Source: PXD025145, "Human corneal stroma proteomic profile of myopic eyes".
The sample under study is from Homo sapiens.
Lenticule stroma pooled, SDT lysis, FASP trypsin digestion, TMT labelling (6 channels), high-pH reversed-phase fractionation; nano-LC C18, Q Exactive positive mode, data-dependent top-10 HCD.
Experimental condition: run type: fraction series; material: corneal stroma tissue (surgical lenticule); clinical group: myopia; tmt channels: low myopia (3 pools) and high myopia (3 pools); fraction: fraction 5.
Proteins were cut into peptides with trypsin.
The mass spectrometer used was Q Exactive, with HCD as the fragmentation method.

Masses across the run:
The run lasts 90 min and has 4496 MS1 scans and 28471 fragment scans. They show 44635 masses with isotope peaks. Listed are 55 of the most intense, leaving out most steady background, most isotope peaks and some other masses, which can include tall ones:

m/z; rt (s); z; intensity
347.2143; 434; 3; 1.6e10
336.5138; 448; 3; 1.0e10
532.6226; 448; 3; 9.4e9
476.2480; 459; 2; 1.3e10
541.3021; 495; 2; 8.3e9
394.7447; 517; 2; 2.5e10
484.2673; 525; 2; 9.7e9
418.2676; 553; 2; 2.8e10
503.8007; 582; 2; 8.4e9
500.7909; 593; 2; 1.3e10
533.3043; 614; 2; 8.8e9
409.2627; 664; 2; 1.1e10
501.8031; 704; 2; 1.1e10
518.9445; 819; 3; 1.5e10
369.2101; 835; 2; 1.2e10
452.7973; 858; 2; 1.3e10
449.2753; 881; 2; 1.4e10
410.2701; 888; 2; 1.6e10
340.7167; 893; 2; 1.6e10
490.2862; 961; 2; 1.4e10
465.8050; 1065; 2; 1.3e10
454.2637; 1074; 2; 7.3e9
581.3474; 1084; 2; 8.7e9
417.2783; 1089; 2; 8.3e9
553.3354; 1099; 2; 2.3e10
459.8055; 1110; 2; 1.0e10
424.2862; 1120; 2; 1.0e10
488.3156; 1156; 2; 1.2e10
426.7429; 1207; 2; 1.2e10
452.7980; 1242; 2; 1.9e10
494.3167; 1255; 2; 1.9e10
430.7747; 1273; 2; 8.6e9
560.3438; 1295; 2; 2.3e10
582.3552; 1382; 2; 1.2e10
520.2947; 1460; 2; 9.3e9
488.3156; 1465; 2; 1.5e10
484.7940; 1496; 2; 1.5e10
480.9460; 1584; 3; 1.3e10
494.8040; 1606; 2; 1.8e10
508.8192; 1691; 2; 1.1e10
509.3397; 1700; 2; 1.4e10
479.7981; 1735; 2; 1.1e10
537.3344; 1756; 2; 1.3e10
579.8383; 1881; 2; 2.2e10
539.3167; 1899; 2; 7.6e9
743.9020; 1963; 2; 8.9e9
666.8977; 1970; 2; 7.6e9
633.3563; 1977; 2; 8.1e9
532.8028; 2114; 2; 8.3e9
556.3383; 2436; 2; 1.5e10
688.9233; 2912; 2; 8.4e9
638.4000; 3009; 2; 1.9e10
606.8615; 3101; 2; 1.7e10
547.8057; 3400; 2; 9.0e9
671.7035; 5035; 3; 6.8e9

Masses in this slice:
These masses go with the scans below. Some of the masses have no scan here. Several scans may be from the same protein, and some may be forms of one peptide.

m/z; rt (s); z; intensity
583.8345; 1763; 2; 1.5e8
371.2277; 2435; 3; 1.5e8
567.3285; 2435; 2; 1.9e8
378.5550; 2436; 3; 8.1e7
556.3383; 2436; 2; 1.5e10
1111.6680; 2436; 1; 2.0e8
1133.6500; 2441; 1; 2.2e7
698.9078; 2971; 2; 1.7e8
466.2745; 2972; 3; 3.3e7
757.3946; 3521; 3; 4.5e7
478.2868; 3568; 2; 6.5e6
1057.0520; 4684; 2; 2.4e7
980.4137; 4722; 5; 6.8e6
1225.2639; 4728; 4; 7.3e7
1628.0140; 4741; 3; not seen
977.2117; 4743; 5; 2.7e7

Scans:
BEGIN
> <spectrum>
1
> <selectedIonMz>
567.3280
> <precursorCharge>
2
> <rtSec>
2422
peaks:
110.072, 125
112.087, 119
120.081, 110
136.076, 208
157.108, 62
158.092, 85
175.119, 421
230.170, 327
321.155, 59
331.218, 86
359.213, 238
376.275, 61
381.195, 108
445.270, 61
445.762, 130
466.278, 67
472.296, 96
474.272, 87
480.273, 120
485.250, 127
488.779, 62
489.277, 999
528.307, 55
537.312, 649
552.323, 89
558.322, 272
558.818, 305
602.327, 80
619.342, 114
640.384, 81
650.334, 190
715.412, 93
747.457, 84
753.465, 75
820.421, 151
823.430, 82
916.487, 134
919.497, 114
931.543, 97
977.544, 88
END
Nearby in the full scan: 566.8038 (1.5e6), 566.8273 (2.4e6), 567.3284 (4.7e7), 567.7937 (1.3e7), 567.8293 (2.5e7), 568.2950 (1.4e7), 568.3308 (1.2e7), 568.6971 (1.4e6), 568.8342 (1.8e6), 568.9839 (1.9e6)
Ions assigned:
* 175.119 = y1+ +R
* 472.296 = y4+ +IPS
* 640.384 = y6+ +PA
* 753.465 = y7+ +I
* 381.195 = b1+ +[TMT6plex]-E[Cation:Na]
* 157.108 = y1-H2O+
* 158.092 = y1-NH3+
* 466.278 = a2+
* 558.322 = precursor-H2O++
* 558.818 = precursor-NH3++
* 112.087 = imm R-NH3
* 230.170 = whole tag
Peptide: [TMT6plex]-EIPAIPSR plus a sodium ion in place of a proton (+21.982 Da), site not determined, probability 0.90
Source protein: Keratocan (KERA, O60938)

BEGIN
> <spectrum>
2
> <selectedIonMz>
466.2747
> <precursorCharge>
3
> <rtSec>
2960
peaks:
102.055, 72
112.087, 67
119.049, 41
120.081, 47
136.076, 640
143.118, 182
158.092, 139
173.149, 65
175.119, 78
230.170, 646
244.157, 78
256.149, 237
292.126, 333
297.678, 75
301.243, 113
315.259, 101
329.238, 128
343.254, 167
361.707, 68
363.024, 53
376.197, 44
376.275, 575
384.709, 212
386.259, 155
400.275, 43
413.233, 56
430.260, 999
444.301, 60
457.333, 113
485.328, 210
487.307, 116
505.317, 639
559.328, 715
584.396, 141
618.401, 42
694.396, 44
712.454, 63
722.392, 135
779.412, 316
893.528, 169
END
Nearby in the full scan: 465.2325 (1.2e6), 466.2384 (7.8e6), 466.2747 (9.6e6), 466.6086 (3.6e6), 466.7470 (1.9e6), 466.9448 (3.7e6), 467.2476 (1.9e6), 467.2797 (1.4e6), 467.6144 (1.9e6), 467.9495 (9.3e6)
Ions assigned:
* 376.275 = y1+ +K[TMT6plex]
* 505.317 = y2+ +E
* 618.401 = y3+ +I
* 343.254 = b1+ +[TMT6plex]-I
* 444.301 = b2+ +T
* 559.328 = b3+ +N[Deamidated]
* 722.392 = b4+ +Y
* 779.412 = b5+ +G
* 487.307 = y2-H2O+
* 244.157 = y2-H2O++
* 315.259 = a1+
* 694.396 = a4+
* 102.055 = imm E
* 136.076 = imm Y
* 230.170 = whole tag
Peptide: [TMT6plex]-ITN[Deamidated]YGIEK[TMT6plex], probability 0.99
Source protein: Keratocan (KERA, O60938)

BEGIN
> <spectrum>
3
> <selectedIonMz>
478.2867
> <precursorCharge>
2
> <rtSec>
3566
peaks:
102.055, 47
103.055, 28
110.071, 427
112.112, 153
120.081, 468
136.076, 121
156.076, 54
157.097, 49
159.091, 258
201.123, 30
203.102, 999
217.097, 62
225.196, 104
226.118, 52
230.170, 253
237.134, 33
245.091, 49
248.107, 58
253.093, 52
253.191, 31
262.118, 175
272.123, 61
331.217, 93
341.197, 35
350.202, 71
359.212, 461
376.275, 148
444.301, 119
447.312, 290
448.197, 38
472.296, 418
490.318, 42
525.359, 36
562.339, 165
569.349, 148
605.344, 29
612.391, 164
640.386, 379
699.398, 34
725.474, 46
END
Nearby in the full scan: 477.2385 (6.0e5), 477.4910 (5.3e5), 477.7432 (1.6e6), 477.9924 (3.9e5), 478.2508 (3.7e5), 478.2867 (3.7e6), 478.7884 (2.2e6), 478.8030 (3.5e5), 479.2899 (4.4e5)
Ions assigned:
* 203.102 = y2+ +PS
* 359.212 = b1+ +[TMT6plex]-E
* 472.296 = b2+ +I
* 569.349 = b3+ +P
* 640.386 = b4+ +A
* 331.217 = a1+
* 444.301 = a2+
* 612.391 = a4+
* 102.055 = imm E
* 230.170 = whole tag
Peptide: [TMT6plex]-EIPAIPS, probability 0.95
Source protein: Keratocan (KERA, O60938) (or a close relative)

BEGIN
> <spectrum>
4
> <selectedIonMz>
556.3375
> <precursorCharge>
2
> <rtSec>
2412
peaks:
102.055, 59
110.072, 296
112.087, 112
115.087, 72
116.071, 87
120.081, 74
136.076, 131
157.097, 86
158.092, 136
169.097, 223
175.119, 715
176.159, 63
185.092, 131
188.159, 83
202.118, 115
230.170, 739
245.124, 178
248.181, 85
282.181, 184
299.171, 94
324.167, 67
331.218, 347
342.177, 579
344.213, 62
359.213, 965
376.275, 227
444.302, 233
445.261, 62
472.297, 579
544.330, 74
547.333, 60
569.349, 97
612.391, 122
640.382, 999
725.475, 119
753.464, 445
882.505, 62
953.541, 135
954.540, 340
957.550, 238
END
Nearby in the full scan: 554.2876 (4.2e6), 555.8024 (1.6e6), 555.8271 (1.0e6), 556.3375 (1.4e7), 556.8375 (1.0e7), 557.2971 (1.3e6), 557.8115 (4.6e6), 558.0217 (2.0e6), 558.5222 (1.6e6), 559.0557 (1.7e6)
Relative to scan 3, this peptide measures about 156.10 Da heavier. Recurring here: scan 3's b1+, b2+, b3+ and b4+.
Ions assigned:
* 175.119 = y1+ +R
* 359.213 = b1+ +[TMT6plex]-E
* 472.297 = b2+ +I
* 569.349 = b3+ +P
* 640.382 = b4+ +A
* 753.464 = b5+ +I
* 158.092 = y1-NH3+
* 245.124 = y2-NH3+
* 342.177 = y3-NH3+
* 331.218 = a1+
* 444.302 = a2+
* 612.391 = a4+
* 725.475 = a5+
* 547.333 = precursor-H2O++
* 157.097 = int PS-CO
* 169.097 = int PA
* 185.092 = int PS
* 282.181 = int IPA
* 102.055 = imm E
* 112.087 = imm R-NH3
* 230.170 = whole tag
Peptide: [TMT6plex]-EIPAIPSR, probability 0.98
Source protein: Keratocan (KERA, O60938)

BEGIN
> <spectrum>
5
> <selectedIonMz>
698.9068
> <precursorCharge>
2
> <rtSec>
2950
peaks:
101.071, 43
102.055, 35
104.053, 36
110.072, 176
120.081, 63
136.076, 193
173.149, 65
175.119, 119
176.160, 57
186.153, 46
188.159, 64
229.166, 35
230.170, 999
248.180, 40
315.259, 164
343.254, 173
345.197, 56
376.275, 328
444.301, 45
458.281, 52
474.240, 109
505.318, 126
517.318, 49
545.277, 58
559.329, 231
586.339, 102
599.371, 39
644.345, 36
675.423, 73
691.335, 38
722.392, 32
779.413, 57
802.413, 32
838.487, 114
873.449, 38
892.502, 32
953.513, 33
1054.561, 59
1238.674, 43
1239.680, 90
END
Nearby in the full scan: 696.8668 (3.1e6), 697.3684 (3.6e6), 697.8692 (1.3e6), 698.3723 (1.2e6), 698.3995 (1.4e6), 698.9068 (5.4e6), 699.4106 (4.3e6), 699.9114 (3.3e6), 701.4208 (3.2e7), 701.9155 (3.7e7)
The same neutral mass as scan 2, in a different charge state and at about the same time. Recurring here: that scan's b1+, b2+, b3+, b4+, b5+, y1+ and y2+.
Ions assigned:
* 376.275 = y1+ +K[TMT6plex]
* 505.318 = y2+ +E
* 675.423 = y4+ +GI
* 838.487 = y5+ +Y
* 953.513 = y6+ +N[Deamidated]
* 1054.561 = y7+ +T
* 343.254 = b1+ +[TMT6plex]-I
* 444.301 = b2+ +T
* 559.329 = b3+ +N[Deamidated]
* 722.392 = b4+ +Y
* 779.413 = b5+ +G
* 892.502 = b6+ +I
* 315.259 = a1+
* 102.055 = imm E
* 136.076 = imm Y
* 230.170 = whole tag
Peptide: [TMT6plex]-ITN[Deamidated]YGIEK[TMT6plex], probability 0.99
Source protein: Keratocan (KERA, O60938)

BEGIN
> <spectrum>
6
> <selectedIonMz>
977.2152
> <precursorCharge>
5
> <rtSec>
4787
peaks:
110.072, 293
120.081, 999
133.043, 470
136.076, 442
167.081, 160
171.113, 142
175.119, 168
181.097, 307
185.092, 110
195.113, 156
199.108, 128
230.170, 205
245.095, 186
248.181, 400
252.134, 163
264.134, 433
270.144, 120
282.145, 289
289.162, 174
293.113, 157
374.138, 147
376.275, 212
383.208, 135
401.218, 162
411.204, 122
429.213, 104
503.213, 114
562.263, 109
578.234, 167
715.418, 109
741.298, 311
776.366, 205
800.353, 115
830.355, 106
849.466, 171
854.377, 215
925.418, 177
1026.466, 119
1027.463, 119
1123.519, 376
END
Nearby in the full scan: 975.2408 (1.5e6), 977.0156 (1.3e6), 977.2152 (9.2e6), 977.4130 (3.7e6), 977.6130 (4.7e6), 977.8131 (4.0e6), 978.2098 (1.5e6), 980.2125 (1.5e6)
Ions assigned:
* 175.119 = y1+ +R
* 289.162 = y2+ +N
* 578.234 = y4+ +C[Carbamidomethyl]E
* 741.298 = y5+ +Y
* 854.377 = y6+ +L
* 925.418 = y7+ +A
* 1026.466 = y8+ +T
* 1123.519 = y9+ +P
* 562.263 = y9++
* 776.366 = y13++
* 167.081 = int PS-H2O
* 171.113 = int PT-CO
* 181.097 = int PT-H2O
* 185.092 = int PS
* 195.113 = int PP
* 199.108 = int PT
* 252.134 = int PTA-H2O
* 264.134 = int PPS-H2O
* 270.144 = int PTA
* 282.145 = int PPS
* 293.113 = int YE
* 383.208 = int WTI-H2O
* 401.218 = int WTI
* 429.213 = int PPSF
* 110.072 = imm H
* 120.081 = imm F
* 133.043 = imm C(cam)
* 136.076 = imm Y
* 230.170 = whole tag
* 1027.463 = y8+ isotope
Peptide: [TMT6plex]-Q[Deamidated]VYEVHDSDDWTIHDFEC[Carbamidomethyl]PMEC[Carbamidomethyl]FC[Carbamidomethyl]PPSFPTALYC[Carbamidomethyl]ENR, probability 0.70; alternatively [TMT6plex]-QVYEVHDSDDWTIHDFEC[Carbamidomethyl]PMEC[Carbamidomethyl]FC[Carbamidomethyl]PPSFPTALYC[Carbamidomethyl]ENR isolated at M+1, probability 0.10
A deamidated peptide is hard to tell from a heavier isotope of the unmodified one.
Source protein: Keratocan (KERA, O60938), if the peptide is right

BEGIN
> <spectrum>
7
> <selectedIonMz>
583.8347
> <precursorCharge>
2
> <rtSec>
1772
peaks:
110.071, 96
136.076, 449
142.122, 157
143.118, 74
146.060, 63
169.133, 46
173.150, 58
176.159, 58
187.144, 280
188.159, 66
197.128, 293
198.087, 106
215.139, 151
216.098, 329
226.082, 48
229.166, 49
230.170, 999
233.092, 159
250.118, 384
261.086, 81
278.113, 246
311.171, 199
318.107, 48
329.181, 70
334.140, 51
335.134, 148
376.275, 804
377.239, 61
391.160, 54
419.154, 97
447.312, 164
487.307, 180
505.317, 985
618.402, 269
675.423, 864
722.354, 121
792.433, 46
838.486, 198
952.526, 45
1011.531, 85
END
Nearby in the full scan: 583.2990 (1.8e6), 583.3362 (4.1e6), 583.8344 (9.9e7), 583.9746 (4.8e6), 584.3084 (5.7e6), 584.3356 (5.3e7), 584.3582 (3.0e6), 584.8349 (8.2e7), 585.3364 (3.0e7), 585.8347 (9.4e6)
Relative to scan 5, this peptide measures about 230.14 Da lighter. The peaks in common include that scan's y1+, y2+, y4+ and y5+. Shifted by that mass: that scan's b3+ to 329.181.
Ions assigned:
* 376.275 = y1+ +K[TMT6plex]
* 505.317 = y2+ +E
* 618.402 = y3+ +I
* 675.423 = y4+ +G
* 838.486 = y5+ +Y
* 952.526 = y6+ +N
* 215.139 = b2+ +IT
* 329.181 = b3+ +N
* 487.307 = y2-H2O+
* 197.128 = b2-H2O+
* 311.171 = b3-H2O+
* 187.144 = a2+
* 198.087 = int TN-H2O
* 216.098 = int TN
* 250.118 = int NY-CO
* 278.113 = int NY
* 335.134 = int NYG
* 136.076 = imm Y
* 230.170 = whole tag
Peptide: ITNYGIEK[TMT6plex], probability 0.99
Source protein: Keratocan (KERA, O60938)

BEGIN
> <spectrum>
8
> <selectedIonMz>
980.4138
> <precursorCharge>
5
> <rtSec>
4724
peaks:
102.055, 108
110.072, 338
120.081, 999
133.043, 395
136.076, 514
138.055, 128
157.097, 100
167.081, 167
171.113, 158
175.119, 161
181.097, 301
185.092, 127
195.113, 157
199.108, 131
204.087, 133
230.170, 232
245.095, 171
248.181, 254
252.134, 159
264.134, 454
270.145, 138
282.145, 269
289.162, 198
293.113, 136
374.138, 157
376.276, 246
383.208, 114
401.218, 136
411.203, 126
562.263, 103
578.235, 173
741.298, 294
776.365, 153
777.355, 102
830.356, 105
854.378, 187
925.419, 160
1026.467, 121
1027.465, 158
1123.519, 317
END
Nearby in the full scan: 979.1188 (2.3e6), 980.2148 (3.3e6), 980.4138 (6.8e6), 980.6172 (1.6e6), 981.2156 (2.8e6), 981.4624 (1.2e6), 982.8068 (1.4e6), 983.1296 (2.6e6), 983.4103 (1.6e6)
Ions assigned:
* 175.119 = y1+ +R
* 289.162 = y2+ +N
* 578.235 = y4+ +C[Carbamidomethyl]E
* 741.298 = y5+ +Y
* 854.378 = y6+ +L
* 925.419 = y7+ +A
* 1026.467 = y8+ +T
* 1123.519 = y9+ +P
* 562.263 = y9++
* 776.365 = y13++
* 157.097 = int PS-CO
* 167.081 = int PS-H2O
* 171.113 = int PT-CO
* 181.097 = int PT-H2O
* 185.092 = int PS
* 195.113 = int PP
* 199.108 = int PT
* 245.095 = int PM[Oxidation]
* 252.134 = int PTA-H2O
* 264.134 = int PPS-H2O
* 270.145 = int PTA
* 282.145 = int PPS
* 293.113 = int YE
* 374.138 = int PM[Oxidation]E
* 383.208 = int WTI-H2O
* 401.218 = int WTI
* 102.055 = imm E
* 110.072 = imm H
* 120.081 = imm F
* 133.043 = imm C(cam)
* 136.076 = imm Y
* 230.170 = whole tag
* 1027.465 = y8+ isotope
Peptide: [TMT6plex]-QVYEVHDSDDWTIHDFEC[Carbamidomethyl]PM[Oxidation]EC[Carbamidomethyl]FC[Carbamidomethyl]PPSFPTALYC[Carbamidomethyl]ENR isolated at M+1, probability 0.35; alternatively [TMT6plex]-Q[Deamidated]VYEVHDSDDWTIHDFEC[Carbamidomethyl]PM[Oxidation]EC[Carbamidomethyl]FC[Carbamidomethyl]PPSFPTALYC[Carbamidomethyl]ENR, probability 0.25; alternatively [TMT6plex]-QVYEVHDSDDWTIHDFEC[Carbamidomethyl]P[Oxidation]MEC[Carbamidomethyl]FC[Carbamidomethyl]PPSFPTALYC[Carbamidomethyl]ENR isolated at M+1, probability 0.10; alternatively [TMT6plex]-QVYEVHDSDDW[Oxidation]TIHDFEC[Carbamidomethyl]PMEC[Carbamidomethyl]FC[Carbamidomethyl]PPSFPTALYC[Carbamidomethyl]ENR isolated at M+1, probability 0.05
Source protein: Keratocan (KERA, O60938), if the peptide is right

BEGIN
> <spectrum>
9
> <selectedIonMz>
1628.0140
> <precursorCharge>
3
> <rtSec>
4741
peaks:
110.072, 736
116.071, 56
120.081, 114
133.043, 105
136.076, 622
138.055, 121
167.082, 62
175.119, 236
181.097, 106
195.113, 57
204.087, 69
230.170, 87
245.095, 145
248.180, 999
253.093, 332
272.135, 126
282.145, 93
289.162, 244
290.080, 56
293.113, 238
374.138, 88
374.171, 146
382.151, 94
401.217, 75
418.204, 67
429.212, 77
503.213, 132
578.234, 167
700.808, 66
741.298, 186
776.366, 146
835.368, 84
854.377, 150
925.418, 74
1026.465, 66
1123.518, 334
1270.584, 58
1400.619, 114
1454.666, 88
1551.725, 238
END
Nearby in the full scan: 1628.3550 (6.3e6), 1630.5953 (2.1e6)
Ions assigned:
* 175.119 = y1+ +R
* 289.162 = y2+ +N
* 418.204 = y3+ +E
* 578.234 = y4+ +C[Carbamidomethyl]
* 741.298 = y5+ +Y
* 854.377 = y6+ +L
* 925.418 = y7+ +A
* 1026.465 = y8+ +T
* 1123.518 = y9+ +P
* 1270.584 = y10+ +F
* 1454.666 = y12+ +PS
* 1551.725 = y13+ +P
* 776.366 = y13++
* 272.135 = y2-NH3+
* 1400.619 = b10-NH3+
* 700.808 = b10-NH3++
* 195.113 = int PP
* 253.093 = int HD
* 282.145 = int PPS
* 290.080 = int EC[Carbamidomethyl]
* 293.113 = int YE
* 401.217 = int WTI
* 429.212 = int PPSF
* 110.072 = imm H
* 120.081 = imm F
* 133.043 = imm C(cam)
* 136.076 = imm Y
* 230.170 = whole tag
Peptide: [TMT6plex]-QVYEVHDSDDWTIHDFEC[Carbamidomethyl]PMEC[Carbamidomethyl]FC[Carbamidomethyl]PPSFPTALYC[Carbamidomethyl]ENR isolated at M+1, probability 0.60; alternatively [TMT6plex]-Q[Deamidated]VYEVHDSDDWTIHDFEC[Carbamidomethyl]PMEC[Carbamidomethyl]FC[Carbamidomethyl]PPSFPTALYC[Carbamidomethyl]ENR, probability 0.30
A deamidated peptide is hard to tell from a heavier isotope of the unmodified one.
Source protein: Keratocan (KERA, O60938)

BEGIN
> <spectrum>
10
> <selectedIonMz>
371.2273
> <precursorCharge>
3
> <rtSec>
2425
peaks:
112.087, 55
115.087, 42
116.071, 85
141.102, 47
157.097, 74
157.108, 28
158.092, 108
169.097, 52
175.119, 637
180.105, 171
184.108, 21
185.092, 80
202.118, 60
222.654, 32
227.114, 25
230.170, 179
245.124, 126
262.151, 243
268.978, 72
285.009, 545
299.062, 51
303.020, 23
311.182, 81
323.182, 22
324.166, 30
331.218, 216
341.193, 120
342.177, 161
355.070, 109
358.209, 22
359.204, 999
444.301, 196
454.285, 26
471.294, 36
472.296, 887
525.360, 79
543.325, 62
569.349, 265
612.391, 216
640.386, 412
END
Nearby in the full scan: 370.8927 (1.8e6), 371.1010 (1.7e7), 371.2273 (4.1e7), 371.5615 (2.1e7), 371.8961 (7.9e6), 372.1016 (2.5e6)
Same neutral mass as scan 4, in a different charge state and at about the same time. Recurring here: scan 4's b2+, b3+, b4+ and y1+.
Ions assigned:
* 175.119 = y1+ +R
* 262.151 = y2+ +S
* 359.204 = y3+ +P
* 180.105 = y3++
* 543.325 = y5+ +AI
* 472.296 = b2+ +[TMT6plex]-EI
* 569.349 = b3+ +P
* 640.386 = b4+ +A
* 157.108 = y1-H2O+
* 158.092 = y1-NH3+
* 245.124 = y2-NH3+
* 341.193 = y3-H2O+
* 342.177 = y3-NH3+
* 454.285 = b2-H2O+
* 331.218 = a1+
* 444.301 = a2+
* 612.391 = a4+
* 141.102 = int PA-CO
* 157.097 = int PS-CO
* 169.097 = int PA
* 185.092 = int PS
* 112.087 = imm R-NH3
* 230.170 = whole tag
Peptide: [TMT6plex]-EIPAIPSR, probability 0.99
Source protein: Keratocan (KERA, O60938)

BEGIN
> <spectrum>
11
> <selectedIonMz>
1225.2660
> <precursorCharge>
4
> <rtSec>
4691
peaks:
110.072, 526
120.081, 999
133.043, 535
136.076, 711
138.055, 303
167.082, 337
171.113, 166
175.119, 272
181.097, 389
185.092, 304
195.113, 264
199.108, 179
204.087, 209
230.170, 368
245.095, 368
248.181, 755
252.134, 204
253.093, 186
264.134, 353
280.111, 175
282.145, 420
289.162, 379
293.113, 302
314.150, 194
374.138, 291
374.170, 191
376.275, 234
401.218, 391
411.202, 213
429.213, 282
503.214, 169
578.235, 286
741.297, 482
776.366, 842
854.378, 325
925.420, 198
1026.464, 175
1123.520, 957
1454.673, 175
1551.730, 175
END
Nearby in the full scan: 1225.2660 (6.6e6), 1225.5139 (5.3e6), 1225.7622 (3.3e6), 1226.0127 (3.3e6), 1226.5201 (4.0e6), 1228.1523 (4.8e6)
Ions assigned:
* 175.119 = y1+ +R
* 289.162 = y2+ +N
* 578.235 = y4+ +C[Carbamidomethyl]E
* 741.297 = y5+ +Y
* 854.378 = y6+ +L
* 925.420 = y7+ +A
* 1026.464 = y8+ +T
* 1123.520 = y9+ +P
* 1454.673 = y12+ +PSF
* 1551.730 = y13+ +P
* 776.366 = y13++
* 167.082 = int PS-H2O
* 171.113 = int PT-CO
* 181.097 = int PT-H2O
* 185.092 = int PS
* 195.113 = int PP
* 199.108 = int PT
* 245.095 = int PM[Oxidation]
* 253.093 = int HD
* 264.134 = int PPS-H2O
* 282.145 = int PPS
* 293.113 = int YE
* 374.138 = int PM[Oxidation]E
* 401.218 = int WTI
* 429.213 = int PPSF
* 110.072 = imm H
* 120.081 = imm F
* 133.043 = imm C(cam)
* 136.076 = imm Y
* 230.170 = whole tag
Peptide: [TMT6plex]-QVYEVHDSDDWTIHDFEC[Carbamidomethyl]PM[Oxidation]EC[Carbamidomethyl]FC[Carbamidomethyl]PPSFPTALYC[Carbamidomethyl]ENR isolated at M+1, probability 0.35; alternatively [TMT6plex]-Q[Deamidated]VYEVHDSDDWTIHDFEC[Carbamidomethyl]PM[Oxidation]EC[Carbamidomethyl]FC[Carbamidomethyl]PPSFPTALYC[Carbamidomethyl]ENR, probability 0.20; alternatively [TMT6plex]-QVYEVHDSDDWTIHDFEC[Carbamidomethyl]P[Oxidation]MEC[Carbamidomethyl]FC[Carbamidomethyl]PPSFPTALYC[Carbamidomethyl]ENR isolated at M+1, probability 0.15; alternatively [TMT6plex]-QVYEVHDSDDW[Oxidation]TIHDFEC[Carbamidomethyl]PMEC[Carbamidomethyl]FC[Carbamidomethyl]PPSFPTALYC[Carbamidomethyl]ENR isolated at M+1, probability 0.05
Source protein: Keratocan (KERA, O60938), if the peptide is right

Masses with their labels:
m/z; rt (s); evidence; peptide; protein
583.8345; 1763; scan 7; ITNYGIEK[TMT6plex]; KERA
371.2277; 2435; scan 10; [TMT6plex]-EIPAIPSR; KERA
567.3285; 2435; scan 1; [TMT6plex]-EIPAIPSR + a sodium ion in place of a proton (+21.982 Da) (site open); KERA
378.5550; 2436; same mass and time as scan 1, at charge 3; [TMT6plex]-EIPAIPSR with a sodium ion in place of a proton (+21.982 Da); the site is not settled; KERA
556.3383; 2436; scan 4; [TMT6plex]-EIPAIPSR; KERA
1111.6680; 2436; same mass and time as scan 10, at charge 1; [TMT6plex]-EIPAIPSR; KERA
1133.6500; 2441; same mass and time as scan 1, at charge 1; [TMT6plex]-EIPAIPSR with a sodium ion in place of a proton (+21.982 Da); the site is not settled; KERA
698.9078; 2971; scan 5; [TMT6plex]-ITN[Deamidated]YGIEK[TMT6plex]; KERA
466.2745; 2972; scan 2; [TMT6plex]-ITN[Deamidated]YGIEK[TMT6plex]; KERA
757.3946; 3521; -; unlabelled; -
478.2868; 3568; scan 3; [TMT6plex]-EIPAIPS; KERA (or a close relative)
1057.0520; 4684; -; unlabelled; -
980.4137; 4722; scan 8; [TMT6plex]-QVYEVHDSDDWTIHDFEC[Carbamidomethyl]PM[Oxidation]EC[Carbamidomethyl]FC[Carbamidomethyl]PPSFPTALYC[Carbamidomethyl]ENR isolated at M+1 (only a guess); KERA, if the peptide is right
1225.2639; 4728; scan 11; [TMT6plex]-QVYEVHDSDDWTIHDFEC[Carbamidomethyl]PM[Oxidation]EC[Carbamidomethyl]FC[Carbamidomethyl]PPSFPTALYC[Carbamidomethyl]ENR isolated at M+1 (only a guess); KERA, if the peptide is right
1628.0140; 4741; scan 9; [TMT6plex]-QVYEVHDSDDWTIHDFEC[Carbamidomethyl]PMEC[Carbamidomethyl]FC[Carbamidomethyl]PPSFPTALYC[Carbamidomethyl]ENR isolated at M+1 (uncertain); KERA
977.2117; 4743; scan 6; [TMT6plex]-Q[Deamidated]VYEVHDSDDWTIHDFEC[Carbamidomethyl]PMEC[Carbamidomethyl]FC[Carbamidomethyl]PPSFPTALYC[Carbamidomethyl]ENR (uncertain); KERA, if the peptide is right

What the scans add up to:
- Scans 1, 2, 3, 4, 5, 7, 9 and 10: 4 peptides of Keratocan (KERA, O60938). These scans cover residues 25-61, 65-72 and 107-114 of its 352 residues. 1 of the peptides could also come from a close relative. Scans 6, 8 and 11 may belong here too.